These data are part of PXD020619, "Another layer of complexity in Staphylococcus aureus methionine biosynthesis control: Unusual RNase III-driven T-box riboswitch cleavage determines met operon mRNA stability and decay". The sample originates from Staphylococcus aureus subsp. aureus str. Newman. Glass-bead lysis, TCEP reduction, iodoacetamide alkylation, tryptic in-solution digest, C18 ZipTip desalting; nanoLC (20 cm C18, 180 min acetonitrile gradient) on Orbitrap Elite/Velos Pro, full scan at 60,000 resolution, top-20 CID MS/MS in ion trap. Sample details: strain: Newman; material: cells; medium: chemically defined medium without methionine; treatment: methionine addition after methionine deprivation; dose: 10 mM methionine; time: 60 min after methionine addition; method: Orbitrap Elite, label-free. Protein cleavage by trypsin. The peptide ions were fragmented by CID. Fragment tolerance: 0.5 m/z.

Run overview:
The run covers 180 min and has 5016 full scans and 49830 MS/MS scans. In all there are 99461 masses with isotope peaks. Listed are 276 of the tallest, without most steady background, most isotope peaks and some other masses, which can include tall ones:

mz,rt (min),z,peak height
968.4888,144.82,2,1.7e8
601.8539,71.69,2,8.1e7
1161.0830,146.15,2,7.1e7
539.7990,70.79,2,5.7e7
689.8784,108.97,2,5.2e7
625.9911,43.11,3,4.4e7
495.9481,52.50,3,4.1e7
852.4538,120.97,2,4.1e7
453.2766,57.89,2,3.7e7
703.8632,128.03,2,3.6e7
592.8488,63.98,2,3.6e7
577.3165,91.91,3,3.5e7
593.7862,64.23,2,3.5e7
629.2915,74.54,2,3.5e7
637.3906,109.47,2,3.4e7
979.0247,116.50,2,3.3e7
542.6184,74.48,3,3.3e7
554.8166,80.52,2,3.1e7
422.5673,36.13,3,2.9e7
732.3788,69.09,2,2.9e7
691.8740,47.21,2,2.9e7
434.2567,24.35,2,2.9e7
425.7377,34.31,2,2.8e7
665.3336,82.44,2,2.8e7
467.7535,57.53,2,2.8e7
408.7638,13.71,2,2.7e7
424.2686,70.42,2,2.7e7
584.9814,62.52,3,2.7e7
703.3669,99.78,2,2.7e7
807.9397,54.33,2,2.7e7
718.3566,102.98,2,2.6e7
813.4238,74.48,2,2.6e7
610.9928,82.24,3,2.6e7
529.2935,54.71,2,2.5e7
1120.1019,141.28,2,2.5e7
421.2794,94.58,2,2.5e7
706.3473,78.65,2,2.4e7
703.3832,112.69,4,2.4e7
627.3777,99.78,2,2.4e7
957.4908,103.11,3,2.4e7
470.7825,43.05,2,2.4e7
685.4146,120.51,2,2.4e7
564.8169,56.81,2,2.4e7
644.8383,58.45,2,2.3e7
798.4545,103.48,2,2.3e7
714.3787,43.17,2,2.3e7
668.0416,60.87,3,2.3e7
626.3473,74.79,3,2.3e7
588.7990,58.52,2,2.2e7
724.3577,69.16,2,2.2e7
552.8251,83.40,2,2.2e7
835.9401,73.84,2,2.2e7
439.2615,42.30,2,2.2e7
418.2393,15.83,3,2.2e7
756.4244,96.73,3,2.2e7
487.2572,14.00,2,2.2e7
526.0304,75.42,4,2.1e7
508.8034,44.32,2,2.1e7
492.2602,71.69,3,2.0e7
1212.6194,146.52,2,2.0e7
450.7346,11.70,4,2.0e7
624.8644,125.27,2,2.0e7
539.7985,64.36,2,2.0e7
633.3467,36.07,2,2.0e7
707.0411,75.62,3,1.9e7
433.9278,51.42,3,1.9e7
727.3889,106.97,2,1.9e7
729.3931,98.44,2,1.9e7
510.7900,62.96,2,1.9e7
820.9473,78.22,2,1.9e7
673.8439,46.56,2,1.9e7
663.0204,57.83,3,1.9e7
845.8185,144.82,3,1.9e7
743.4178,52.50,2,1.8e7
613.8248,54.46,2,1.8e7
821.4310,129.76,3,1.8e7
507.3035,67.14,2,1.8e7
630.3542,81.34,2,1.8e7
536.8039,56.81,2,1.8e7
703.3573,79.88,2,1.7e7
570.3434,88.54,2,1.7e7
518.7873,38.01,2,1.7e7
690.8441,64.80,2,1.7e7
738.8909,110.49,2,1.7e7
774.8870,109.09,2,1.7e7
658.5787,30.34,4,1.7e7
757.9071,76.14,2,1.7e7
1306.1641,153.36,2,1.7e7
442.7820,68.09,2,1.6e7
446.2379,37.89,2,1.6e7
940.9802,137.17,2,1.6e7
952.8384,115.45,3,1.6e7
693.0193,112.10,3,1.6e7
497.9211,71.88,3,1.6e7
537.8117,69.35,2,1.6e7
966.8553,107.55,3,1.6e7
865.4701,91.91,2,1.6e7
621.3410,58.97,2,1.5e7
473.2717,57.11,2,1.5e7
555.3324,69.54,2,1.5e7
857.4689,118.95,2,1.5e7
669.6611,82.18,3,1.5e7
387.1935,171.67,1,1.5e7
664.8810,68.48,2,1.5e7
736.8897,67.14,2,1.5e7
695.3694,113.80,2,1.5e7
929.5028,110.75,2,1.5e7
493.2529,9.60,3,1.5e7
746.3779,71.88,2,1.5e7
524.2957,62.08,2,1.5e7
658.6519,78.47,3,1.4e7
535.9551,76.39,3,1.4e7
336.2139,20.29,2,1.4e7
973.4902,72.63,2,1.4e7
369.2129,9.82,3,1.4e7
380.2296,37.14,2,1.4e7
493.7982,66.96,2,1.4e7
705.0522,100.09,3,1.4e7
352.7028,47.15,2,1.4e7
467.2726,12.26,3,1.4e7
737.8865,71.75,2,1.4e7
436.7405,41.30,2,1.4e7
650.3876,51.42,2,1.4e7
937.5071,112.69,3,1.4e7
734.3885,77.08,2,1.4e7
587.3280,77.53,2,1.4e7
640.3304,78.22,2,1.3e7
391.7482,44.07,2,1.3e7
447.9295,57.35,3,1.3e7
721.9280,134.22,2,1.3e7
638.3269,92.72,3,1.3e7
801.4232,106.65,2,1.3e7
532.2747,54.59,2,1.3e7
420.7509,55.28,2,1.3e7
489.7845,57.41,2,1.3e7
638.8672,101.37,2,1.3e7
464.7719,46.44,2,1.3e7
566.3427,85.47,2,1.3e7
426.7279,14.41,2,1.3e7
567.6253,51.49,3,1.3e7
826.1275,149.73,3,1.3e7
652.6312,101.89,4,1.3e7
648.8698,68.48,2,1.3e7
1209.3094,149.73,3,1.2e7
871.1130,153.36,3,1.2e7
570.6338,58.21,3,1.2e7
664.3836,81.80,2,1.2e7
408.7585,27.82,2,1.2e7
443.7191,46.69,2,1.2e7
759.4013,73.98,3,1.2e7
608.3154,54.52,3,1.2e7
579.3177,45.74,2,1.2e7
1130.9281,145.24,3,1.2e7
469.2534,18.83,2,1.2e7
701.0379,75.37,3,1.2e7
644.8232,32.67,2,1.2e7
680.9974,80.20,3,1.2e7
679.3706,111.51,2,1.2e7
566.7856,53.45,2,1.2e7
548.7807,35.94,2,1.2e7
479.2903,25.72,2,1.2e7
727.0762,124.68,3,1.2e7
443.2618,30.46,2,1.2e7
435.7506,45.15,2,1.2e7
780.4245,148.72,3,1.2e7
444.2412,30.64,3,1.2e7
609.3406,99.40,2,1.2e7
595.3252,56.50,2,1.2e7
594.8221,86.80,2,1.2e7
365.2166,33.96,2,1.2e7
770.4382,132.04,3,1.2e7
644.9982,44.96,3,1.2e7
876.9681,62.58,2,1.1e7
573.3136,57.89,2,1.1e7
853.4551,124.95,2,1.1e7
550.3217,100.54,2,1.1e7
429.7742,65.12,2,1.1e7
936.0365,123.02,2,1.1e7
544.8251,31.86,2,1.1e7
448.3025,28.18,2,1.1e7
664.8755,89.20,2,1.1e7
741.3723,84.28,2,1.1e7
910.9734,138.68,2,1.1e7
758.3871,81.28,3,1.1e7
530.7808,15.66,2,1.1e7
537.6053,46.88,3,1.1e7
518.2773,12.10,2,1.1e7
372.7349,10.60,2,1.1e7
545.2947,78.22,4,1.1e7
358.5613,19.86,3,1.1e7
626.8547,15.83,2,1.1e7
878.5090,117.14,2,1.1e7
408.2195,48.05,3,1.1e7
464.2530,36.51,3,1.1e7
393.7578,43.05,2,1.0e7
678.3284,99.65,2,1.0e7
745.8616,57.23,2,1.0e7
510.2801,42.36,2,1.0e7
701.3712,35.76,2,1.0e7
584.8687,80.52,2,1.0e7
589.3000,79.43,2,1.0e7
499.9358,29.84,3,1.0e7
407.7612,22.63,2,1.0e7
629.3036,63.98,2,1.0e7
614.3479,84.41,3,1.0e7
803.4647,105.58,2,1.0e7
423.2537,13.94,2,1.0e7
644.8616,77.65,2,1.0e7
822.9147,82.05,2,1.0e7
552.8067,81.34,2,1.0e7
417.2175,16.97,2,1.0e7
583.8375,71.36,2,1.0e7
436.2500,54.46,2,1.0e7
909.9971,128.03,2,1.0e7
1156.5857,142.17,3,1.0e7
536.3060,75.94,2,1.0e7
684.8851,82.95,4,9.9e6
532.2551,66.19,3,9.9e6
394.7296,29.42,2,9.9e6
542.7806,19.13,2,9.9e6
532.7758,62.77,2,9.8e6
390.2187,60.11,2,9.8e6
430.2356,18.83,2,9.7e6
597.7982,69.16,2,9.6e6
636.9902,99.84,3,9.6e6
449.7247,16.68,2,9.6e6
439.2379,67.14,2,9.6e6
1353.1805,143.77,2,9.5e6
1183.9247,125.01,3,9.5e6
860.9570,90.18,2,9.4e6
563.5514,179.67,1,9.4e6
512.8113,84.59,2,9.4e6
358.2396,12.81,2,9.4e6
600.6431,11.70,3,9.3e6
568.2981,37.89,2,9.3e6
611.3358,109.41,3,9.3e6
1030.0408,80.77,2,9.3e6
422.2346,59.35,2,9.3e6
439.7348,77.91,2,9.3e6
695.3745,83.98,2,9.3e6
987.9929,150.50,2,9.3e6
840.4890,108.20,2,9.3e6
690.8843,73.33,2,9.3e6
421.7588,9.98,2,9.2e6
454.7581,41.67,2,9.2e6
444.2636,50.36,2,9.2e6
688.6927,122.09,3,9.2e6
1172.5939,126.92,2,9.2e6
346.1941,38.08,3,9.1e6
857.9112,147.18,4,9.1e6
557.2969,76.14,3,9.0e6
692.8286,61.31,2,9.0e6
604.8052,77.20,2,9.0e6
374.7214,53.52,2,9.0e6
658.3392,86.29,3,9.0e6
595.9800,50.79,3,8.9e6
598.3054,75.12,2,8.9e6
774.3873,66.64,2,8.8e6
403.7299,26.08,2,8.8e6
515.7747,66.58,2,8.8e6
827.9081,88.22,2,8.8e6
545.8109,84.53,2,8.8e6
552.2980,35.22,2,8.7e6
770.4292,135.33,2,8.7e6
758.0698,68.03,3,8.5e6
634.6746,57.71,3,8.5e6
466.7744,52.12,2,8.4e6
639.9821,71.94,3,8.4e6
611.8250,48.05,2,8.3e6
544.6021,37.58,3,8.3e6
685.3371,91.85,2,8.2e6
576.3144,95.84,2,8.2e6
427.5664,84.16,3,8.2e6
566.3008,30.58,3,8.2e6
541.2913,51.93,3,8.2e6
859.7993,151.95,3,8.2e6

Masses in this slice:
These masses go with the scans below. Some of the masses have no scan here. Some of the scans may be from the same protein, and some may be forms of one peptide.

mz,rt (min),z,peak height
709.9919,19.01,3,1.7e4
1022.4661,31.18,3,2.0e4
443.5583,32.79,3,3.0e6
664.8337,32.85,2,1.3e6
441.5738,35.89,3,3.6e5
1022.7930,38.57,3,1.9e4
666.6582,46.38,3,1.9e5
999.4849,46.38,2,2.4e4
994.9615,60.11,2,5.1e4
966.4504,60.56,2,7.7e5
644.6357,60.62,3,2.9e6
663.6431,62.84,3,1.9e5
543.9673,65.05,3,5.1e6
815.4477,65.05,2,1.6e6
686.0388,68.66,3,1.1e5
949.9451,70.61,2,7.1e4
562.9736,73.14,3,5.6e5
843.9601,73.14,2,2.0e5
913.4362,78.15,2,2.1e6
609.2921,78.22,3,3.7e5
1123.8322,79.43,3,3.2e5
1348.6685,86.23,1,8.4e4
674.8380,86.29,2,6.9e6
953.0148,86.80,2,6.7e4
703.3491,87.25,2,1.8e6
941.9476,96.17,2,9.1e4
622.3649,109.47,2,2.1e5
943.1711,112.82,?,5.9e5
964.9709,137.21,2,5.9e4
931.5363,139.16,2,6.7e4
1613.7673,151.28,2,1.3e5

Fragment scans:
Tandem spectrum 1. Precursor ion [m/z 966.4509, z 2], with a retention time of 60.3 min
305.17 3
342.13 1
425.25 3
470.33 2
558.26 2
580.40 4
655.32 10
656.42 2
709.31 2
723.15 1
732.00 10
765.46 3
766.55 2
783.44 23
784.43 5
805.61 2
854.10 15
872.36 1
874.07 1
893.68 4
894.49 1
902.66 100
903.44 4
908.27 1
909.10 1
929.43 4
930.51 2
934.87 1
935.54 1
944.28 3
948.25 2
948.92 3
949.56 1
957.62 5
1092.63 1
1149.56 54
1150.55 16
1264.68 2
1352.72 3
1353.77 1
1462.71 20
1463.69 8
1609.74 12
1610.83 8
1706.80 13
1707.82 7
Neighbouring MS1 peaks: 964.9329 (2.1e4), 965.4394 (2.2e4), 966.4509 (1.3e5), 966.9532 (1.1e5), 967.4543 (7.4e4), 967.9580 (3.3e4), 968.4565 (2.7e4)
Putative peptide: KPPFPTDGYGYEYNQR
Match probability: 0.99
Source protein: Catalase (katA, Q99UE2) (or a close relative)
Fragment ions:
- 580.40: y4
- 709.31: y5 +E
- 872.36: y6 +Y
- 929.43: y7 +G
- 1149.56: y9 +GY
- 1264.68: y10 +D
- 1462.71: y12 +PT
- 732.00: y12^2
- 1609.74: y13 +F
- 805.61: y13^2
- 1706.80: y14 +P
- 854.10: y14^2
- 902.66: y15^2 +P
- 470.33: b4
- 783.44: b7 +PTD
- 1352.72: b12
- 893.68: y15-18^2
- 305.17: b3-18
- 765.46: b7-18
- 957.62: prec-18^2
- 784.43: b7 M+1
- 930.51: y7 M+1
- 1150.55: y9 M+1
- 1353.77: b12 M+1
- 1463.69: y12 M+1
- 1610.83: y13 M+1
- 1707.82: y14 M+1

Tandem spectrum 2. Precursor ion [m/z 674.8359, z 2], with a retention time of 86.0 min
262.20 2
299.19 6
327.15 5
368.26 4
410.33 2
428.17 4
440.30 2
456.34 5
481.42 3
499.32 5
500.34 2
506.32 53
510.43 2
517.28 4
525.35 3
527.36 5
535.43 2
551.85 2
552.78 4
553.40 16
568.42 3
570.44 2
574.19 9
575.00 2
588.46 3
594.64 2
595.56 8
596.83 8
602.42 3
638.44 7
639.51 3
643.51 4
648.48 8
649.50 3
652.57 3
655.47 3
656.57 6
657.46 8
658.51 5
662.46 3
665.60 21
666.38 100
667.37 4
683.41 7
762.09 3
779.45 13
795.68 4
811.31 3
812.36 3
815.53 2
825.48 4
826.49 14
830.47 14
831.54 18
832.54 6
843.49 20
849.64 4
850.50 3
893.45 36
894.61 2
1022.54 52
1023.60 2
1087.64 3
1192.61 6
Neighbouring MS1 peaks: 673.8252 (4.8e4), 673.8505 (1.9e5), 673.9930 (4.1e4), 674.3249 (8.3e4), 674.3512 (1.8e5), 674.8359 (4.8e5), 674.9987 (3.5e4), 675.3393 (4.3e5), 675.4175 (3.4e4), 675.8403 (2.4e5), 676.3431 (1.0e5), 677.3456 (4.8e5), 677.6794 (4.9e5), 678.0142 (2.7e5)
Putative peptide: GVGIENIC(cam)PFSR
Match probability: 0.99
Source protein: Catalase (katA, Q99UE2) (or a close relative)
Fragment ions:
- 262.20: y2 +SR
- 506.32: y4 +PF
- 779.45: y6 +IC(cam)
- 893.45: y7 +N
- 1022.54: y8 +E
- 568.42: y9^2 +I
- 1192.61: y10 +G
- 596.83: y10^2
- 327.15: b4
- 456.34: b5 +E
- 570.44: b6 +N
- 683.41: b7 +I
- 843.49: b8 +C(cam)
- 1087.64: b10 +PF
- 648.48: y5-18
- 553.40: b6-17
- 825.48: b8-18
- 826.49: b8-17
- 299.19: a4
- 655.47: a7
- 649.50: y5-18 M+1
- 894.61: y7 M+1
- 1023.60: y8 M+1

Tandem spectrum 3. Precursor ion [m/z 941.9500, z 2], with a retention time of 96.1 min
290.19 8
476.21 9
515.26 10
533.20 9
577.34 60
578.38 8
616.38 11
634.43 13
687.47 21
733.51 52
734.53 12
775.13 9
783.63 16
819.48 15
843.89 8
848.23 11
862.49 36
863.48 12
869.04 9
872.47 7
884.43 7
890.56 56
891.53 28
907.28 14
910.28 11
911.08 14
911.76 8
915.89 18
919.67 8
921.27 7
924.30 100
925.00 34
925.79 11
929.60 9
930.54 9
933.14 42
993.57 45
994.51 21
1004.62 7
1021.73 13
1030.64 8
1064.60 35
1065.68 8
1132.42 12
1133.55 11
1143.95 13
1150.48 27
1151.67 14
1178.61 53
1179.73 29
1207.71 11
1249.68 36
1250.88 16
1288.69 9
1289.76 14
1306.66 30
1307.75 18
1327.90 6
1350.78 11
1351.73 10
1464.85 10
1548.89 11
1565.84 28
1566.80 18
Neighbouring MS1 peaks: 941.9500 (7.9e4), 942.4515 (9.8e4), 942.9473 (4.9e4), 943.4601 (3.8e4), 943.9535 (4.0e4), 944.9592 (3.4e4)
Putative peptide: (cam)-IFTNTANAMEGVTDDVK
Match probability: 0.60
Runners-up: something else (prob. 0.40)
Source protein: Catalase (katA, Q99UE2), if the peptide is right
Fragment ions:
- 476.21: y4
- 577.34: y5 +T
- 733.51: y7 +GV
- 862.49: y8 +E
- 993.57: y9 +M
- 1064.60: y10 +A
- 1178.61: y11 +N
- 1249.68: y12 +A
- 1350.78: y13 +T
- 1464.85: y14 +N
- 1565.84: y15 +T
- 783.63: y15^2
- 634.43: b5
- 819.48: b7 +AN
- 890.56: b8 +A
- 1150.48: b10 +ME
- 1207.71: b11 +G
- 1306.66: b12 +V
- 515.26: b4-18
- 616.38: b5-18
- 687.47: b6-18
- 872.47: b8-18
- 1004.62: b9-17
- 1288.69: b12-18
- 1289.76: b12-17
- 290.19: a2
- 933.14: prec-18^2
- 578.38: y5 M+1
- 734.53: y7 M+1
- 863.48: y8 M+1
- 891.53: b8 M+1
- 994.51: y9 M+1
- 1065.68: y10 M+1
- 1151.67: b10 M+1
- 1179.73: y11 M+1
- 1307.75: b12 M+1
- 1351.73: y13 M+1
- 1566.80: y15 M+1

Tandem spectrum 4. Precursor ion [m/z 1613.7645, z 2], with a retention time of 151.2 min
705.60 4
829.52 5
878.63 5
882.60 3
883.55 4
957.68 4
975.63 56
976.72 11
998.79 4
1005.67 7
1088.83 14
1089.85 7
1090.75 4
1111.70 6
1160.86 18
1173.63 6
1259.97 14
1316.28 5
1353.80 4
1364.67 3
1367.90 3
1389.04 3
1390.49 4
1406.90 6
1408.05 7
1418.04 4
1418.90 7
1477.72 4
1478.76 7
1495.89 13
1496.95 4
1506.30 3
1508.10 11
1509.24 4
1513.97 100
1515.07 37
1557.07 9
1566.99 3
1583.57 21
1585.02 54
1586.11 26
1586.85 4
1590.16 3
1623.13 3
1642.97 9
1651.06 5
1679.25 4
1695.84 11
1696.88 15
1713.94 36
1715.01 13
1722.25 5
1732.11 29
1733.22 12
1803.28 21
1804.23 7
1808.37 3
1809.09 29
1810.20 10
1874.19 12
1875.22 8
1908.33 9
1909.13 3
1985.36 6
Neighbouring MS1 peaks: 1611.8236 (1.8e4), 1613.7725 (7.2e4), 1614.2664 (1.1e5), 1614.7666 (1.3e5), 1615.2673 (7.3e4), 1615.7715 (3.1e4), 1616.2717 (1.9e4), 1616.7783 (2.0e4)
Putative peptide: NPDNYFMDVEQAAFAPTNIIPGLDFSPDK
Match probability: 0.90
Source protein: Catalase (katA, Q99UE2)
Fragment ions:
- 878.63: y8
- 975.63: y9 +P
- 1088.83: y10 +I
- 1513.97: y14
- 1585.02: y15 +A
- 1732.11: y16 +F
- 1803.28: y17 +A
- 1874.19: y18 +A
- 1557.07: y28^2
- 882.60: b7
- 1353.80: b11
- 1495.89: b13 +AA
- 1642.97: b14 +F
- 1713.94: b15 +A
- 957.68: y9-18
- 1566.99: y15-18
- 1406.90: b12-18
- 1477.72: b13-18
- 1478.76: b13-17
- 1695.84: b15-18
- 1696.88: b15-17
- 976.72: y9 M+1
- 1089.85: y10 M+1
- 1515.07: y14 M+1
- 1586.11: y15 M+1
- 1715.01: b15 M+1
- 1733.22: y16 M+1
- 1804.23: y17 M+1
- 1875.22: y18 M+1

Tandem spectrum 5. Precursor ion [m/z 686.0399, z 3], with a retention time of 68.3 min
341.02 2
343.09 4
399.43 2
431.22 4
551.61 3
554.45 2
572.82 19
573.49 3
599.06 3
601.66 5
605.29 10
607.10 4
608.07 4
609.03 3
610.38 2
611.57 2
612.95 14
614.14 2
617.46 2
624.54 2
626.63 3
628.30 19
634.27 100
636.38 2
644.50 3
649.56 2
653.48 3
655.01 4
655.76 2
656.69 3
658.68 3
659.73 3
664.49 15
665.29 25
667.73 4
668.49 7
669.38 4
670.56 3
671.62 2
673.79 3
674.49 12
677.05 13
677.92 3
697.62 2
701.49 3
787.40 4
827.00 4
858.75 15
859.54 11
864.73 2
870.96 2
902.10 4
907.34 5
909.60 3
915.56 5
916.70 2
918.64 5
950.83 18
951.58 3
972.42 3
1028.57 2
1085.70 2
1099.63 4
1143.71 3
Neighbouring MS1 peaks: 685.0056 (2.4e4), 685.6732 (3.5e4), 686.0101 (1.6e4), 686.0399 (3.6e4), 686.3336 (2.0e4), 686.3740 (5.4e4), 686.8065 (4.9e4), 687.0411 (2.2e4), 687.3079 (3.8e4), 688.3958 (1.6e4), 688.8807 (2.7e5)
Putative peptide: not identified

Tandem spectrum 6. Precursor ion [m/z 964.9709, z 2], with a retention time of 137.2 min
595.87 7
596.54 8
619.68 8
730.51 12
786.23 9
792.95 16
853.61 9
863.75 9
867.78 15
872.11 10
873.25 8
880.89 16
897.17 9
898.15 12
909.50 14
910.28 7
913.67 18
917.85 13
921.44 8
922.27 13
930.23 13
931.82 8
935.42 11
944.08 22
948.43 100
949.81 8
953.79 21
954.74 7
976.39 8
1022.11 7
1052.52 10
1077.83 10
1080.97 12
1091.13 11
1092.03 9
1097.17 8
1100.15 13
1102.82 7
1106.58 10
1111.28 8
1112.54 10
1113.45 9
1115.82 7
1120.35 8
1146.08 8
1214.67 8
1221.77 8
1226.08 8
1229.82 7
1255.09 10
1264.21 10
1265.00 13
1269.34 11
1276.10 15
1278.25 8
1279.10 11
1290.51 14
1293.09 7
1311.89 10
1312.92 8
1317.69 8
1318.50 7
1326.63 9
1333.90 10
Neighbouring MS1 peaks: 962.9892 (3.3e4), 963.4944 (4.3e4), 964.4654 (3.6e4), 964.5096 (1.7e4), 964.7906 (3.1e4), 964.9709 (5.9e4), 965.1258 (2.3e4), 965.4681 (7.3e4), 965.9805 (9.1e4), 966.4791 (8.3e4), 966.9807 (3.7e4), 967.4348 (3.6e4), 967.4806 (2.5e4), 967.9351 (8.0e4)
Putative peptide: unassigned

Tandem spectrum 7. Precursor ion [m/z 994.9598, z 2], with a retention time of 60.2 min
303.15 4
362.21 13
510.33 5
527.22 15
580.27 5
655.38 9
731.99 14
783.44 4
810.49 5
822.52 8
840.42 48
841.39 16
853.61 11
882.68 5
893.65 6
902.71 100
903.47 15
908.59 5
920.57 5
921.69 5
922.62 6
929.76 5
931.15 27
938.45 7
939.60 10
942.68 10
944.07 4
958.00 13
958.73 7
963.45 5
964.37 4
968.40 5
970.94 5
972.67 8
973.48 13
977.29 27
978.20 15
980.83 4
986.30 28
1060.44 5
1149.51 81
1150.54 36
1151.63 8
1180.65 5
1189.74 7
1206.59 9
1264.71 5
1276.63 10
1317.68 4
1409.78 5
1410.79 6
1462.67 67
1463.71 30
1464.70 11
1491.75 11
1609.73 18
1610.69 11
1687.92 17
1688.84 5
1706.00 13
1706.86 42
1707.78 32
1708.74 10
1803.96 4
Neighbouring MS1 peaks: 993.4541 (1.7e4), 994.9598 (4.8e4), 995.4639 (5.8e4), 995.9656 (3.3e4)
Against scan 1, the neutral mass is about 57.02 Da heavier. Recurring here: scan 1's y4, y9, y12, y12^2, y13, y14 and y15^2. Moved by the same mass: that scan's b4 to 527.22, b7 to 840.42, b12 to 1409.78.
Putative peptide: (cam)-KPPFPTDGYGYEYNQR
Match probability: 0.60
Runners-up: K(cam)PPFPTDGYGYEYNQR (prob. 0.25); something else (prob. 0.15)
Source protein: Catalase (katA, Q99UE2) (or a close relative)
Fragment ions (best match):
- 303.15: y2 +QR
- 580.27: y4 +YN
- 1149.51: y9
- 1462.67: y12 +PTD
- 731.99: y12^2
- 1609.73: y13 +F
- 1706.86: y14 +P
- 1803.96: y15 +P
- 902.71: y15^2
- 527.22: b4
- 840.42: b7 +PTD
- 1060.44: b9 +GY
- 1409.78: b12 +GYE
- 362.21: b3-18
- 510.33: b4-17
- 822.52: b7-18
- 986.30: prec-18^2
- 841.39: b7 M+1
- 1150.54: y9 M+1
- 1463.71: y12 M+1
- 1610.69: y13 M+1
- 1707.78: y14 M+1

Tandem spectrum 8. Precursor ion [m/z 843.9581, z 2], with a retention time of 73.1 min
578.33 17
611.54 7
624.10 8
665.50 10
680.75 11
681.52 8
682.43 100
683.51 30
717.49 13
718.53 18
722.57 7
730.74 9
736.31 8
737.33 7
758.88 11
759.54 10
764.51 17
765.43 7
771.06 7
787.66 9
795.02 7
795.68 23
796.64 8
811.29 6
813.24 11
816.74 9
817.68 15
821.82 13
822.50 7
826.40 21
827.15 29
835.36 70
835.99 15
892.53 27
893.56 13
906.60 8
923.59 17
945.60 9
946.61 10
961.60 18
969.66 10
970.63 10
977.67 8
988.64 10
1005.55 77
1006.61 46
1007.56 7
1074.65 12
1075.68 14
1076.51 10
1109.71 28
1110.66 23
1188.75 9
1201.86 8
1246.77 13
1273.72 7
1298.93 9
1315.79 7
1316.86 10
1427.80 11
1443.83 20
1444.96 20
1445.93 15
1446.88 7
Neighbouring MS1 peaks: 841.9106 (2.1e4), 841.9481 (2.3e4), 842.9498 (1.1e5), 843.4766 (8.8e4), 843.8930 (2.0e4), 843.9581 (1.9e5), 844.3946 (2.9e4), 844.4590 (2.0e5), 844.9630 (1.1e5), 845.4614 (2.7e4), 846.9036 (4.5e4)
Putative peptide: (cam)-LGVNHWQIPVNQPK
Match probability: 0.60
Runners-up: something else (prob. 0.40)
Source protein: Catalase (katA, Q99UE2) (or a close relative), if the peptide is right
Fragment ions:
- 682.43: y6
- 795.68: y7 +I
- 923.59: y8 +Q
- 1109.71: y9 +W
- 1246.77: y10 +H
- 624.10: y10^2
- 730.74: y12^2 +VN
- 578.33: b5
- 764.51: b6 +W
- 892.53: b7 +Q
- 1005.55: b8 +I
- 1201.86: b10 +PV
- 1315.79: b11 +N
- 1443.83: b12 +Q
- 722.57: b12^2
- 771.06: b13^2 +P
- 906.60: y8-17
- 988.64: b8-17
- 1074.65: a9
- 835.36: prec-18^2
- 683.51: y6 M+1
- 765.43: b6 M+1
- 796.64: y7 M+1
- 893.56: b7 M+1
- 1006.61: b8 M+1
- 1110.66: y9 M+1
- 1444.96: b12 M+1

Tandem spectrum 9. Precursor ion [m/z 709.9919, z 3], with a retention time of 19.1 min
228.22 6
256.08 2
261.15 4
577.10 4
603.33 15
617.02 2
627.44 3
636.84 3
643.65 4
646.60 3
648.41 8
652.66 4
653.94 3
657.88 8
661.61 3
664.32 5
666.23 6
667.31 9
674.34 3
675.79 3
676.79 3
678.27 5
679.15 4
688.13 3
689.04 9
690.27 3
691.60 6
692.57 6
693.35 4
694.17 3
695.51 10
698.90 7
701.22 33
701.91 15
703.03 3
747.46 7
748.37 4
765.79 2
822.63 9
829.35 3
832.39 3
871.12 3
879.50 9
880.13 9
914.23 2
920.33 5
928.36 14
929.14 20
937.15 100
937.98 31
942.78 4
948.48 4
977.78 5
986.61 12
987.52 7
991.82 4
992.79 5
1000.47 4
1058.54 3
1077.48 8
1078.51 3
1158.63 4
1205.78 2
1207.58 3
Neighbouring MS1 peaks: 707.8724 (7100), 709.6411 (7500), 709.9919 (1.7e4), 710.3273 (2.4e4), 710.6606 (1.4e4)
Putative peptide: (cam)-VVDNNQGGGTHYYPNNHGK
Match probability: 0.85
Runners-up: something else (prob. 0.15)
Source protein: Catalase (katA, Q99UE2) (or a close relative)
Fragment ions:
- 666.23: y6
- 829.35: y7 +Y
- 701.22: y13^2
- 822.63: y15^2 +NQ
- 879.50: y16^2 +N
- 937.15: y17^2 +D
- 986.61: y18^2 +V
- 256.08: b2 +(cam)-VV
- 928.36: y17-17^2 or y17-18^2

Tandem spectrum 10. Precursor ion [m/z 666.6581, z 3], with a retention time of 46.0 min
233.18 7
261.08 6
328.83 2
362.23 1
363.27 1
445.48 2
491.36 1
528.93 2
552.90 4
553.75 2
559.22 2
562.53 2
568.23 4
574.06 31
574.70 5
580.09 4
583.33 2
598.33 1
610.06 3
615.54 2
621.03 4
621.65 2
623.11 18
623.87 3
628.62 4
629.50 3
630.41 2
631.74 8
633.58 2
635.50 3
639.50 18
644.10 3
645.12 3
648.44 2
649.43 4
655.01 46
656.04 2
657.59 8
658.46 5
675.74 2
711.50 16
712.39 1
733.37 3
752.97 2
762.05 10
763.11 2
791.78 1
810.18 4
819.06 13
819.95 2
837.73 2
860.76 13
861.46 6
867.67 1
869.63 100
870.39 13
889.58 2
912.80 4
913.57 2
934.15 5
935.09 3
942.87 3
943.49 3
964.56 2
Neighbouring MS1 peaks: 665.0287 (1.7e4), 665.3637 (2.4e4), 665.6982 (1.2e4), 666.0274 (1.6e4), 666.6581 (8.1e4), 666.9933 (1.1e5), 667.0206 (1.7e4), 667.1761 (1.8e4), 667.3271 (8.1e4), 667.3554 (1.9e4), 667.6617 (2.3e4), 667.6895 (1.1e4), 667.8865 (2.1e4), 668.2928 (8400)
Putative peptide: IFTNTANAM(ox)EGVTDDVKR
Match probability: 0.99
Source protein: Catalase (katA, Q99UE2)
Fragment ions:
- 733.37: y6
- 711.50: y13^2
- 762.05: y14^2 +T
- 819.06: y15^2 +N
- 869.63: y16^2 +T
- 942.87: y17^2 +F
- 261.08: b2 +IF
- 648.44: b6
- 623.11: y17-18^3
- 233.18: a2
- 860.76: y16-18^2 or y16-17^2

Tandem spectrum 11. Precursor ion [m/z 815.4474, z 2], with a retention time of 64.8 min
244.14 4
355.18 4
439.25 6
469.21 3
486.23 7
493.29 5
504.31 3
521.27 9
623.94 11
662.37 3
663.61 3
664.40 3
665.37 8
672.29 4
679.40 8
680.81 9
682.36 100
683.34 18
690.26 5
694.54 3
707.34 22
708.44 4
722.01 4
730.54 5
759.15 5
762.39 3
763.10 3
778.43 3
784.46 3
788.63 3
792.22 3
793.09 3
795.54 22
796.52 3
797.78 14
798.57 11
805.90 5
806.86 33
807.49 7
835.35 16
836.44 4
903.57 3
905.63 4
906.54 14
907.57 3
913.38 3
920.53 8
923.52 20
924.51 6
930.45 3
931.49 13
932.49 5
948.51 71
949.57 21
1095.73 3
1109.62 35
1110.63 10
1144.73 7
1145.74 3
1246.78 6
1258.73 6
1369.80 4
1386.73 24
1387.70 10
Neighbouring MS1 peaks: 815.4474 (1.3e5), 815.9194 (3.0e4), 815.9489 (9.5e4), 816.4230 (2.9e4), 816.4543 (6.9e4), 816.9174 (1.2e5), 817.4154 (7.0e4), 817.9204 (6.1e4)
Putative peptide: LGVNHWQIPVNQPK
Match probability: 0.99
Source protein: Catalase (katA, Q99UE2) (or a close relative)
Fragment ions:
- 244.14: y2 +PK
- 486.23: y4 +NQ
- 682.36: y6 +PV
- 795.54: y7 +I
- 923.52: y8 +Q
- 1109.62: y9 +W
- 1246.78: y10 +H
- 623.94: y10^2
- 680.81: y11^2 +N
- 730.54: y12^2 +V
- 521.27: b5
- 707.34: b6 +W
- 835.35: b7 +Q
- 948.51: b8 +I
- 1144.73: b10 +PV
- 1258.73: b11 +N
- 1386.73: b12 +Q
- 355.18: y3-17
- 469.21: y4-17
- 665.37: y6-17
- 778.43: y7-17
- 906.54: y8-17
- 504.31: b5-17
- 690.26: b6-17
- 930.45: b8-18
- 931.49: b8-17
- 1369.80: b12-17
- 493.29: a5
- 679.40: a6
- 920.53: a8
- 806.86: prec-18^2
- 683.34: y6 M+1
- 708.44: b6 M+1
- 796.52: y7 M+1
- 836.44: b7 M+1
- 907.57: y8-17 M+1
- 924.51: y8 M+1
- 932.49: b8-17 M+1
- 949.57: b8 M+1
- 1110.63: y9 M+1
- 1145.74: b10 M+1
- 1387.70: b12 M+1

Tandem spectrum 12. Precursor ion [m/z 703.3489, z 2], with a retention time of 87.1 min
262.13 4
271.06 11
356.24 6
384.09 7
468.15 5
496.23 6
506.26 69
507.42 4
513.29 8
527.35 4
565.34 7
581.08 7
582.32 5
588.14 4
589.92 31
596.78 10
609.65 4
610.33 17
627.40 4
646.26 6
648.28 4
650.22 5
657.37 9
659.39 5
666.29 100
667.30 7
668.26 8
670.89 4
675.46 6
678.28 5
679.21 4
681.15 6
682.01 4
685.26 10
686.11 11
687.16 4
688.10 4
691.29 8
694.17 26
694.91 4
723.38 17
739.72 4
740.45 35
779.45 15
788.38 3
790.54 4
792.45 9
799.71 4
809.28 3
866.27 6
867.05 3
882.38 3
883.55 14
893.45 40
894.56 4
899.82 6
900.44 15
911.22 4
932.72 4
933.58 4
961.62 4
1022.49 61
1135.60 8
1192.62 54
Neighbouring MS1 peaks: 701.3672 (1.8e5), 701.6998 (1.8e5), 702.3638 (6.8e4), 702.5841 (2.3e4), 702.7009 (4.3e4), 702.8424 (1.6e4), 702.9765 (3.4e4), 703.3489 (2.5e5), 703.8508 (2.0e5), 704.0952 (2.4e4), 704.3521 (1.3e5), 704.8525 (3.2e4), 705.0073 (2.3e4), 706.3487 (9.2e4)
Against scan 2, the neutral mass is about 57.03 Da heavier. The peaks in common include scan 2's y2, y4, y6, y7, y8, y10 and y10^2. Shifted by that mass: scan 2's b5 to 513.29, b6 to 627.40, b7 to 740.45, b8 to 900.44.
Putative peptide: (cam)-GVGIENIC(cam)PFSR
Match probability: 0.80
Runners-up: something else (prob. 0.20)
Source protein: Catalase (katA, Q99UE2) (or a close relative), if the peptide is right
Fragment ions:
- 262.13: y2 +SR
- 506.26: y4 +PF
- 666.29: y5 +C(cam)
- 779.45: y6 +I
- 893.45: y7 +N
- 1022.49: y8 +E
- 1135.60: y9 +I
- 1192.62: y10 +G
- 596.78: y10^2
- 271.06: b3 +(cam)-GVG
- 513.29: b5 +IE
- 627.40: b6 +N
- 740.45: b7 +I
- 900.44: b8 +C(cam)
- 648.28: y5-18
- 610.33: b6-17
- 723.38: b7-17
- 882.38: b8-18
- 883.55: b8-17
- 356.24: a4
- 694.17: prec-18^2
- 507.42: y4 M+1
- 667.30: y5 M+1
- 894.56: y7 M+1

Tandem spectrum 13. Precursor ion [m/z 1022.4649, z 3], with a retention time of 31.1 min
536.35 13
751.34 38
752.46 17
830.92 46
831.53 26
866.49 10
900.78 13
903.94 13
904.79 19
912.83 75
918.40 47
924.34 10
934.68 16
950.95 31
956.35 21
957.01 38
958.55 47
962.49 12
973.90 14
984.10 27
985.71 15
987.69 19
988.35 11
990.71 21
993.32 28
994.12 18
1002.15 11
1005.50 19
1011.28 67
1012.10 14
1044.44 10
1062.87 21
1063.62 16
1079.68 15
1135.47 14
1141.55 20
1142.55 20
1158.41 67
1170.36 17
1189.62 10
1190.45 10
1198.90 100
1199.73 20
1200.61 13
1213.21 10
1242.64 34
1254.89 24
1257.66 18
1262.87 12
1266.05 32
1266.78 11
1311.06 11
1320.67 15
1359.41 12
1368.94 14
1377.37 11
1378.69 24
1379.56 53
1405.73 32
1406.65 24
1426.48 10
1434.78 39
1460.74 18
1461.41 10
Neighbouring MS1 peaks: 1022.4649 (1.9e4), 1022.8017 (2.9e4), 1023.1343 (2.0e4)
Putative peptide: VVDNNQGGGTHYYPNNHGKFDSQPEYK
Match probability: 0.90
Source protein: Catalase (katA, Q99UE2) (or a close relative)
Fragment ions:
- 536.35: y4
- 751.34: y6 +SQ
- 866.49: y7 +D
- 830.92: y14^2
- 912.83: y15^2 +Y
- 1062.87: y17^2 +HY
- 1170.36: y20^2 +GGT
- 1262.87: y22^2 +QG
- 918.40: y24^3 +NN
- 1079.68: b11
- 1242.64: b12 +Y
- 1405.73: b13 +Y
- 934.68: b17^2
- 1158.41: b21^2
- 1266.05: b23^2 +SQ
- 1378.69: b25^2 +PE
- 1141.55: y9 or y19^2
- 1198.90: y21^2 or y10
- 752.46: y6 M+1
- 1406.65: b13 M+1

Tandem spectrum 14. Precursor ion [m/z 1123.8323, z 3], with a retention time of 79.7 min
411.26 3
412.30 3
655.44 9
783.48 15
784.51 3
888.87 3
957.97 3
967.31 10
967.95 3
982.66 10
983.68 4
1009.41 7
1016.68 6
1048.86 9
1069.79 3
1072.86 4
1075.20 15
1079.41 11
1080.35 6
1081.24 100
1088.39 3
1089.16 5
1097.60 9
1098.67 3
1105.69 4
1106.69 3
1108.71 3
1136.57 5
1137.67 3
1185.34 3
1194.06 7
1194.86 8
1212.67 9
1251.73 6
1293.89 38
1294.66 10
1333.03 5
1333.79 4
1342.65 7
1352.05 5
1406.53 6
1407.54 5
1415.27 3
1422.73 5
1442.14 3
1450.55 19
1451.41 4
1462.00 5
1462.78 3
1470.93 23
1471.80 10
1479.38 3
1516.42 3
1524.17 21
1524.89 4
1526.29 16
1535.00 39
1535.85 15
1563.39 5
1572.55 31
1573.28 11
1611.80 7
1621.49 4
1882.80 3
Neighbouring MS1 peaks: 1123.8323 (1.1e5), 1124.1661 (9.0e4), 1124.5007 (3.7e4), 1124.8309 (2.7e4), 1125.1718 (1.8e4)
Putative peptide: KPPFPTDGYGYEYN(deam)QRQDDDNYFEQPGK
Match probability: 0.40
Runners-up: KPPFPTDGYGYEYNQ(deam)RQDDDNYFEQPGK (prob. 0.40); KPPFPTDGYGYEYNQRQ(deam)DDDNYFEQPGK (prob. 0.10)
Source protein: Catalase (katA, Q99UE2) (or a close relative)
Fragment ions (best match):
- 982.66: y8
- 1097.60: y9 +D
- 1212.67: y10 +D
- 1611.80: y13 +RQD
- 1009.41: y16^2 +YN(deam)Q
- 1293.89: y21^2
- 1450.55: y24^2 +PTD
- 1524.17: y25^2 +F
- 1016.68: y25^3
- 1572.55: y26^2 +P
- 1048.86: y26^3
- 1621.49: y27^2 +P
- 1081.24: y27^3
- 783.48: b7
- 957.97: b16^2
- 1194.86: b20^2
- 1251.73: b21^2 +N
- 1470.93: b24^2 +YFE
- 1535.00: b25^2 +Q
- 411.26: y4-18
- 1342.65: y22-18^2
- 1526.29: b25-18^2
- 1075.20: b27^3 or y27-18^3
- 1079.41: b18^2 or y9-18
- 784.51: b7 M+1
- 983.68: y8 M+1
- 1098.67: y9 M+1

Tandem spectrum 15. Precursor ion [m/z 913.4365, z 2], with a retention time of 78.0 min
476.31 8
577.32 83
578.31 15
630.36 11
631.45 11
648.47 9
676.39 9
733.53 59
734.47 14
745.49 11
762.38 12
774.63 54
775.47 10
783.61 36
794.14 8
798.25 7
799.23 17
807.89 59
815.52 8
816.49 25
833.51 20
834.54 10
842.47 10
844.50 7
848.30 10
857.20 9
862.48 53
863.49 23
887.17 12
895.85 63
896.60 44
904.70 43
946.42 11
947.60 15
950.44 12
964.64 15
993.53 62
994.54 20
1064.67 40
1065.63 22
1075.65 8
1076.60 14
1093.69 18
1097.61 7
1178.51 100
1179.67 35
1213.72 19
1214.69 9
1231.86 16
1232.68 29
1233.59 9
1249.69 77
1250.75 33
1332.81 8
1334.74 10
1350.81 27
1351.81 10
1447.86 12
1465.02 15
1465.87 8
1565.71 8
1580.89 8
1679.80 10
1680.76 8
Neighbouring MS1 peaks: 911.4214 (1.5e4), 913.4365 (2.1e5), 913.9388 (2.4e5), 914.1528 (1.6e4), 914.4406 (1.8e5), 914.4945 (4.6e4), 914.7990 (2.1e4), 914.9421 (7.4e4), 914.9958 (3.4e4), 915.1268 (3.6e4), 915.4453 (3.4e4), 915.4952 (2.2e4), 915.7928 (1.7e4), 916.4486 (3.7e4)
Relative to scan 10, this peptide measures about 172.09 Da lighter. Shared peaks include scan 10's b6. Moved by the same mass, divided by the ion's charge: scan 10's y16^2 to 783.61 (y15^2 here), y17^2 to 857.20 (y16^2 here).
Putative peptide: IFTNTANAMEGVTDDVK
Match probability: 0.99
Source protein: Catalase (katA, Q99UE2)
Fragment ions:
- 676.39: y6
- 733.53: y7 +G
- 862.48: y8 +E
- 993.53: y9 +M
- 1064.67: y10 +A
- 1178.51: y11 +N
- 1249.69: y12 +A
- 1565.71: y15 +TNT
- 783.61: y15^2
- 857.20: y16^2 +F
- 648.47: b6
- 762.38: b7 +N
- 833.51: b8 +A
- 964.64: b9 +M
- 1093.69: b10 +E
- 1580.89: b15
- 1679.80: b16 +V
- 844.50: y8-18
- 630.36: b6-18
- 745.49: b7-17
- 815.52: b8-18
- 816.49: b8-17
- 946.42: b9-18
- 947.60: b9-17
- 1075.65: b10-18
- 1076.60: b10-17
- 577.32: y5 or b5
- 1232.68: b12-17 or y12-17
- 1350.81: y13 or b13
- 1447.86: b14-18 or y14-17
- 904.70: prec-18^2
- 834.54: b8 M+1
- 863.49: y8 M+1
- 994.54: y9 M+1
- 1065.63: y10 M+1
- 1179.67: y11 M+1
- 1250.75: y12 M+1
- 1680.76: b16 M+1

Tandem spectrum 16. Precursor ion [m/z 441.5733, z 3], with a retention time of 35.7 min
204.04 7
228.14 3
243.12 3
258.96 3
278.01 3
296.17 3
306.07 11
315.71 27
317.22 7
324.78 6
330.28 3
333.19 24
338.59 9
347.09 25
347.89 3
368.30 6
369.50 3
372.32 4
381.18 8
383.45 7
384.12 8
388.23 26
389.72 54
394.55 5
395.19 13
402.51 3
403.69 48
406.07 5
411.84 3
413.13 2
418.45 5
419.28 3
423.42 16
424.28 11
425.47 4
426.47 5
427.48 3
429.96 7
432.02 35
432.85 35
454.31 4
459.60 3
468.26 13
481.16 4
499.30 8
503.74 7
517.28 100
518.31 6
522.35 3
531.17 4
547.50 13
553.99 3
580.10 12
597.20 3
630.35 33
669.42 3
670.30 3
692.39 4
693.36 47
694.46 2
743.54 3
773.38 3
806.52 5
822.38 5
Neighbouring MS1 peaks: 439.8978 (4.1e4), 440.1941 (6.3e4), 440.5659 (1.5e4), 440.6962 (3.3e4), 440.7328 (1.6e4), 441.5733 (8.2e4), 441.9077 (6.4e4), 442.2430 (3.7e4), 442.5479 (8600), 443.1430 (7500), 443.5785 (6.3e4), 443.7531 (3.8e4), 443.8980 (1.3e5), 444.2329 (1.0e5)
Putative peptide: QKIM(ox)SSDKTIR
Match probability: 0.60
Runners-up: something else (prob. 0.40)
Source protein: UvrABC system protein C (uvrC, A6QG48), if the peptide is right
Fragment ions:
- 403.69: y7^2 or b7^2
- 499.30: b4-18 or y4-18
- 517.28: y4 or b4

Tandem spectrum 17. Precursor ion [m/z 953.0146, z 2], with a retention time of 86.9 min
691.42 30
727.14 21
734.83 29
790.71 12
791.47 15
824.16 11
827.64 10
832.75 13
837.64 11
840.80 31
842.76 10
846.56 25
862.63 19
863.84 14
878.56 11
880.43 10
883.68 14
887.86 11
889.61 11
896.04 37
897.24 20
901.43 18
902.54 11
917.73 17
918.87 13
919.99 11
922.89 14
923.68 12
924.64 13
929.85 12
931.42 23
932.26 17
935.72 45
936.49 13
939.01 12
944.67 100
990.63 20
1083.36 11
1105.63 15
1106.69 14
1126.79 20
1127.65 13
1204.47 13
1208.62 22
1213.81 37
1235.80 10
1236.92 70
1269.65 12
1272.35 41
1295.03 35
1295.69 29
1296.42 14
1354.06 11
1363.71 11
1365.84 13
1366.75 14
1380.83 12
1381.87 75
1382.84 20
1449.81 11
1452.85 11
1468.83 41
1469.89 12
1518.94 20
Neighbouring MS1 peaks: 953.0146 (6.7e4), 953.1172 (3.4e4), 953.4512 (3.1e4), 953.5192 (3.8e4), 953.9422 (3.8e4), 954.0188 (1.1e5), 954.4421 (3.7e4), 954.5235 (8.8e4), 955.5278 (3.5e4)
Putative peptide: none found

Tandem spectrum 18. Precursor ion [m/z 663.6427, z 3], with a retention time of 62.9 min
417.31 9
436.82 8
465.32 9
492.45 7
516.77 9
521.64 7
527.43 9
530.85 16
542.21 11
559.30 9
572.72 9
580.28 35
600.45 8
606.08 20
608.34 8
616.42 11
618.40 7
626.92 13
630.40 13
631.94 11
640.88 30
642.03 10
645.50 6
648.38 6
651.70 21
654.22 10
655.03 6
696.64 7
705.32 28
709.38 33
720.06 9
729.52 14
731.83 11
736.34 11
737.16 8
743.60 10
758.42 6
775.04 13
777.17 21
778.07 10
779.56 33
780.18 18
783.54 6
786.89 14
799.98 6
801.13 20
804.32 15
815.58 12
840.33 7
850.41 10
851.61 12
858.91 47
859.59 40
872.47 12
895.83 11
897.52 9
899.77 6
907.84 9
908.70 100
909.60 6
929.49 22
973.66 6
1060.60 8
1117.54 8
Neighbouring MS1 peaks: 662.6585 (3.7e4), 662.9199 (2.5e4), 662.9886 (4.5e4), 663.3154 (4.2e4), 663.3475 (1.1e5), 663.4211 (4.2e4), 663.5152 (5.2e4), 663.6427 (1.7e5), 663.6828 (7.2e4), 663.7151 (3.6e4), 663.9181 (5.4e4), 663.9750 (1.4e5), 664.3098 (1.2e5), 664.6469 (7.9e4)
Putative peptide: (cam)-KPPFPTDGYGYEYNQR
Match probability: 0.35
Runners-up: K(cam)PPFPTDGYGYEYNQR (prob. 0.25); something else (prob. 0.40)
Source protein: Catalase (katA, Q99UE2) (or a close relative), if the peptide is right
Fragment ions (best match):
- 417.31: y3 +NQR
- 580.28: y4 +Y
- 709.38: y5 +E
- 872.47: y6 +Y
- 436.82: y6^2
- 929.49: y7 +G
- 465.32: y7^2
- 731.83: y12^2
- 527.43: b4
- 840.33: b7 +PTD
- 897.52: b8 +G
- 1060.60: b9 +Y
- 530.85: b9^2
- 1117.54: b10 +G
- 559.30: b10^2
- 640.88: b11^2 +Y
- 705.32: b12^2 +E
- 786.89: b13^2 +Y
- 907.84: b15^2 +NQ

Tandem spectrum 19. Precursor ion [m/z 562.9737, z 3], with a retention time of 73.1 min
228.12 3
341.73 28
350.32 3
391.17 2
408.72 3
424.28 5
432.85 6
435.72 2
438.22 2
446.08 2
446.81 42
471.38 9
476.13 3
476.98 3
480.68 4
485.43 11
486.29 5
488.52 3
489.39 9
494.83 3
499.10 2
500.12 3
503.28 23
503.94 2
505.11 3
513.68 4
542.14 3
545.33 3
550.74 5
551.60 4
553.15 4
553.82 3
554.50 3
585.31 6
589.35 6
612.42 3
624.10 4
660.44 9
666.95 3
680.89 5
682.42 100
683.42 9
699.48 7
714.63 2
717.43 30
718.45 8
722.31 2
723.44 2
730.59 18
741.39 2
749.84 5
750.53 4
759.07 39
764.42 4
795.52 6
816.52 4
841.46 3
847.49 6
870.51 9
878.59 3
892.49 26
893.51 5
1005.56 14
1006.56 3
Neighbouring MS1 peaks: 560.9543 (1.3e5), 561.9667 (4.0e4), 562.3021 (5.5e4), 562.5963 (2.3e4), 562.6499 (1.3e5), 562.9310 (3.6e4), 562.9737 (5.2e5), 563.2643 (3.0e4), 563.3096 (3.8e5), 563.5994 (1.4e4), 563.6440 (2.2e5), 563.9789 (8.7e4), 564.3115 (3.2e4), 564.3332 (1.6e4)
Against scan 11, this peptide measures about 57.02 Da heavier. The peaks in common include that scan's y6, y7, y11^2 and y12^2. Shifted by that mass: that scan's b6 to 764.42, b7 to 892.49, b8 to 1005.56.
Putative peptide: (cam)-LGVNHWQIPVNQPK
Match probability: 0.80
Runners-up: something else (prob. 0.20)
Source protein: Catalase (katA, Q99UE2) (or a close relative), if the peptide is right
Fragment ions:
- 585.31: y5
- 682.42: y6 +P
- 341.73: y6^2
- 795.52: y7 +I
- 680.89: y11^2
- 730.59: y12^2 +V
- 759.07: y13^2 +G
- 228.12: b2 +(cam)-LG
- 764.42: b6
- 892.49: b7 +Q
- 446.81: b7^2
- 1005.56: b8 +I
- 503.28: b8^2
- 424.28: b4-17
- 683.42: y6 M+1
- 893.51: b7 M+1
- 1006.56: b8 M+1

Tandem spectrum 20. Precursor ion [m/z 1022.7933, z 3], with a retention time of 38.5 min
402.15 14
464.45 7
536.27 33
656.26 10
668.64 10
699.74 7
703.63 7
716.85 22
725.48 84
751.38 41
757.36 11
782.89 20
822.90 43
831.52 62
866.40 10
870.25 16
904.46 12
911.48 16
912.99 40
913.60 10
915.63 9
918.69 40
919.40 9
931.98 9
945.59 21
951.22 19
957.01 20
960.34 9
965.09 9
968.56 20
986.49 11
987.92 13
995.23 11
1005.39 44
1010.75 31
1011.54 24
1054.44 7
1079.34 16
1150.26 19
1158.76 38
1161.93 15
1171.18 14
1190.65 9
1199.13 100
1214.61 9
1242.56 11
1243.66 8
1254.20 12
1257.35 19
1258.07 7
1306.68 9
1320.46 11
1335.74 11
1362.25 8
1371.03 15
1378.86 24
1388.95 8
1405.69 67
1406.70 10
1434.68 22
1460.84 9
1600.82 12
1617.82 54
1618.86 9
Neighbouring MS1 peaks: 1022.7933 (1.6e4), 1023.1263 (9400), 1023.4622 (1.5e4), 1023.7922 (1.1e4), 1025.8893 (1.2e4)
Relative to scan 13, the neutral mass is about 0.99 Da heavier. Recurring here: scan 13's b12, b13, b21^2, y4, y6, y7, y15^2 and y24^3.
Putative peptide: VVDNNQGGGTHYYPN(deam)NHGKFDSQPEYK
Match probability: 0.55
Runners-up: VVDNNQGGGTHYYPNN(deam)HGKFDSQPEYK (prob. 0.45)
Source protein: Catalase (katA, Q99UE2) (or a close relative)
Fragment ions (best match):
- 536.27: y4
- 751.38: y6 +SQ
- 866.40: y7 +D
- 1335.74: y11
- 668.64: y11^2
- 725.48: y12^2 +N
- 782.89: y13^2 +N(deam)
- 831.52: y14^2 +P
- 912.99: y15^2 +Y
- 1199.13: y21^2
- 1320.46: y23^2 +NQ
- 918.69: y24^3 +N
- 1434.68: y25^2 +D
- 957.01: y25^3
- 1079.34: b11
- 1242.56: b12 +Y
- 1405.69: b13 +Y
- 703.63: b13^2
- 1617.82: b15 +PN(deam)
- 1158.76: b21^2
- 1460.84: b26^2
- 1254.20: y22-18^2
- 1257.35: b23-18^2
- 1214.61: a12
- 1243.66: b12 M+1
- 1406.70: b13 M+1
- 1618.86: b15 M+1

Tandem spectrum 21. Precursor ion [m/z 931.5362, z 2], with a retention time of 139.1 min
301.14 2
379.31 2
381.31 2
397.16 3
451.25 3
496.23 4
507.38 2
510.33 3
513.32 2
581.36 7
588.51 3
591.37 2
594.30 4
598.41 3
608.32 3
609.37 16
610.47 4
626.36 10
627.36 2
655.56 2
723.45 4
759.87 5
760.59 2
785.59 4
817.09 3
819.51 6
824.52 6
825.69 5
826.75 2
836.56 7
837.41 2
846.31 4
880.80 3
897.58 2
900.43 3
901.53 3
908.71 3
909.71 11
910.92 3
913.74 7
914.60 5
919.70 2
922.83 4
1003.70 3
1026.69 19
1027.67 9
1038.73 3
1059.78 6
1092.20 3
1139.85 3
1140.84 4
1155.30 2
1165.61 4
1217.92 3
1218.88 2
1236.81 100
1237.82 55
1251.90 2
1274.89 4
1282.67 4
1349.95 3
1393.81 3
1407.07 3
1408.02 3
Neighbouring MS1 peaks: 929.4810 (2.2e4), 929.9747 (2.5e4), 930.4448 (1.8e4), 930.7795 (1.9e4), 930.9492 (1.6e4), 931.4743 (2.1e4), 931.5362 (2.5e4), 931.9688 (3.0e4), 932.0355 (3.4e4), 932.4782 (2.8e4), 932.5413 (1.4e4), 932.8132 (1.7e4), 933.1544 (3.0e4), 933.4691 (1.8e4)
Putative peptide: VLNEGLPLPDLIIVDGGK
Match probability: 0.90
Source protein: UvrABC system protein C (uvrC, A6QG48)
Fragment ions:
- 588.51: y6
- 1026.69: y10
- 1139.85: y11 +L
- 1236.81: y12 +P
- 1349.95: y13 +L
- 513.32: b5
- 626.36: b6 +L
- 723.45: b7 +P
- 836.56: b8 +L
- 1274.89: b12
- 496.23: b5-17
- 608.32: b6-18
- 609.37: b6-17
- 819.51: b8-17
- 598.41: a6
- 610.47: b6-17 M+1
- 627.36: b6 M+1
- 837.41: b8 M+1
- 1027.67: y10 M+1
- 1237.82: y12 M+1

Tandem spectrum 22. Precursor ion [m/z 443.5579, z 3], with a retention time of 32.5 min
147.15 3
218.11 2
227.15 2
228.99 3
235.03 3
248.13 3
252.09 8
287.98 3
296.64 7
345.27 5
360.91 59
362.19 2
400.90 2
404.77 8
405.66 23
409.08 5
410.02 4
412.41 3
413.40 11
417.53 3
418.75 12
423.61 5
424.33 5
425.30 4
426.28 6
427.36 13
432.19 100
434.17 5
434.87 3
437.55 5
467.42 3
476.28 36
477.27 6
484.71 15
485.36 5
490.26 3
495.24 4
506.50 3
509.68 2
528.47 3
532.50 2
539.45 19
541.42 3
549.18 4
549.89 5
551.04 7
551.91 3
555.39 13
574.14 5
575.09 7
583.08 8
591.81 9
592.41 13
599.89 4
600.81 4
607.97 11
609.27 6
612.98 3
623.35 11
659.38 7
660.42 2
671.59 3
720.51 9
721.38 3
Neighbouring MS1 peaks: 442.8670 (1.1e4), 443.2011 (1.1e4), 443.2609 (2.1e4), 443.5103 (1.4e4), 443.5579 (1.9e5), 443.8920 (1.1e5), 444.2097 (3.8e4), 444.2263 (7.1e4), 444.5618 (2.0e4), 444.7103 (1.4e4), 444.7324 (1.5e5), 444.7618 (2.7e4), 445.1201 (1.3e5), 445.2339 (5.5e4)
Putative peptide: NHKDNPFDLTK
Match probability: 0.99
Source protein: Catalase (katA, Q99UE2) (or a close relative)
Fragment ions:
- 147.15: y1 +K
- 476.28: y4 +DLT
- 623.35: y5 +F
- 720.51: y6 +P
- 360.91: y6^2
- 539.45: y9^2 +KDN
- 607.97: y10^2 +H
- 405.66: y10^3
- 252.09: b2 +NH
- 495.24: b4 +KD
- 609.27: b5 +N
- 427.36: b7^2 +PF
- 484.71: b8^2 +D
- 591.81: b10^2 +LT
- 362.19: b3-18
- 721.38: y6 M+1

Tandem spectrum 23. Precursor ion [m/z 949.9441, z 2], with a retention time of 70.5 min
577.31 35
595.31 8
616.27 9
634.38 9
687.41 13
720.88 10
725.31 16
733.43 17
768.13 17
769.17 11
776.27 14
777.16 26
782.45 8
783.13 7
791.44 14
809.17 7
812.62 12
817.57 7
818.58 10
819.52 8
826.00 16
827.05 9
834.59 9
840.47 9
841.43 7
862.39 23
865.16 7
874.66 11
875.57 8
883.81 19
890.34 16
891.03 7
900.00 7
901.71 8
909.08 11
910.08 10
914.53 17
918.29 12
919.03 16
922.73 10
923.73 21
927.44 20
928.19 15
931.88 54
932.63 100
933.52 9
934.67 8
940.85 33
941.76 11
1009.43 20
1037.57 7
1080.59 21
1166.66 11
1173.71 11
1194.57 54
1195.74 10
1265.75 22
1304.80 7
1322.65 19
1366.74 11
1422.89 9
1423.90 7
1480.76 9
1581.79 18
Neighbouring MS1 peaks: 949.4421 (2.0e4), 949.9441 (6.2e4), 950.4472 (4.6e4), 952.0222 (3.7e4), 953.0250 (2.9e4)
Relative to scan 15, this peptide measures about 73.02 Da heavier. The peaks in common include scan 15's y7 and y8. Moved by the same mass: scan 15's b9 to 1037.57, b10 to 1166.66.
Putative peptide: (cam)-IFTNTANAM(ox)EGVTDDVK
Match probability: 0.85
Runners-up: something else (prob. 0.15)
Source protein: Catalase (katA, Q99UE2)
Fragment ions:
- 577.31: y5
- 733.43: y7 +GV
- 862.39: y8 +E
- 1009.43: y9 +M(ox)
- 1080.59: y10 +A
- 1194.57: y11 +N
- 1265.75: y12 +A
- 1366.74: y13 +T
- 1480.76: y14 +N
- 1581.79: y15 +T
- 865.16: y16^2 +F
- 634.38: b5
- 890.34: b8 +ANA
- 1037.57: b9 +M(ox)
- 1166.66: b10 +E
- 1322.65: b12 +GV
- 782.45: y15-18^2
- 616.27: b5-18
- 687.41: b6-18
- 1304.80: b12-18
- 791.44: a7 or y15^2
- 940.85: prec-18^2
- 1195.74: y11 M+1

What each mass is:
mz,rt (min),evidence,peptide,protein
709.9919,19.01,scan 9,(cam)-VVDNNQGGGTHYYPNNHGK,katA (or a close relative)
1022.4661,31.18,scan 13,VVDNNQGGGTHYYPNNHGKFDSQPEYK,katA (or a close relative)
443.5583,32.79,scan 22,NHKDNPFDLTK,katA (or a close relative)
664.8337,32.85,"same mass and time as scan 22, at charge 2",NHKDNPFDLTK,katA (or a close relative)
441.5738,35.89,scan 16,QKIM(ox)SSDKTIR (uncertain),"uvrC, if the peptide is right"
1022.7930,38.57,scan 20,VVDNNQGGGTHYYPN(deam)NHGKFDSQPEYK (site uncertain),katA (or a close relative)
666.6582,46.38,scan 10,IFTNTANAM(ox)EGVTDDVKR,katA
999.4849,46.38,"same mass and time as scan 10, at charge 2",IFTNTANAM(ox)EGVTDDVKR,katA
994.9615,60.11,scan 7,(cam)-KPPFPTDGYGYEYNQR (site uncertain),katA (or a close relative)
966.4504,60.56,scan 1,KPPFPTDGYGYEYNQR,katA (or a close relative)
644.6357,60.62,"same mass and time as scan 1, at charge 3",KPPFPTDGYGYEYNQR,katA (or a close relative)
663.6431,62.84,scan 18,(cam)-KPPFPTDGYGYEYNQR (only a guess),"katA (or a close relative), if the peptide is right"
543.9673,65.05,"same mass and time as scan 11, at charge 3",LGVNHWQIPVNQPK,katA (or a close relative)
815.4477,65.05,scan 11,LGVNHWQIPVNQPK,katA (or a close relative)
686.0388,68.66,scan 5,no label,-
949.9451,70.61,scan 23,(cam)-IFTNTANAM(ox)EGVTDDVK,katA
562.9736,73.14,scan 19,(cam)-LGVNHWQIPVNQPK (uncertain),"katA (or a close relative), if the peptide is right"
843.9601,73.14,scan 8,(cam)-LGVNHWQIPVNQPK (uncertain),"katA (or a close relative), if the peptide is right"
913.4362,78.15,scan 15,IFTNTANAMEGVTDDVK,katA
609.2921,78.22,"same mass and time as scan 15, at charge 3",IFTNTANAMEGVTDDVK,katA
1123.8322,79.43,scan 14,KPPFPTDGYGYEYN(deam)QRQDDDNYFEQPGK (site uncertain),katA (or a close relative)
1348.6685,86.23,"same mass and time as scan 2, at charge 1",GVGIENIC(cam)PFSR,katA (or a close relative)
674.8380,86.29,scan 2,GVGIENIC(cam)PFSR,katA (or a close relative)
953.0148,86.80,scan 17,no label,-
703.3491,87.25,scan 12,(cam)-GVGIENIC(cam)PFSR (uncertain),"katA (or a close relative), if the peptide is right"
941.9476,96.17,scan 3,(cam)-IFTNTANAMEGVTDDVK (uncertain),"katA, if the peptide is right"
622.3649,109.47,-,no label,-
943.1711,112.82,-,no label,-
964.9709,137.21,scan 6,no label,-
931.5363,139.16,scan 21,VLNEGLPLPDLIIVDGGK,uvrC
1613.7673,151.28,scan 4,NPDNYFMDVEQAAFAPTNIIPGLDFSPDK,katA

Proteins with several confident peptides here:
- Scans 1, 2, 4, 7, 9, 10, 11, 13, 14, 15, 20, 22 and 23: 10 peptides of Catalase (katA, Q99UE2). These scans cover residues 272-282, 302-330, 347-372, 378-432 and 445-462 of its 505 residues. 7 of the peptides could also come from a close relative. Scans 3, 8, 12, 18 and 19 may belong here too.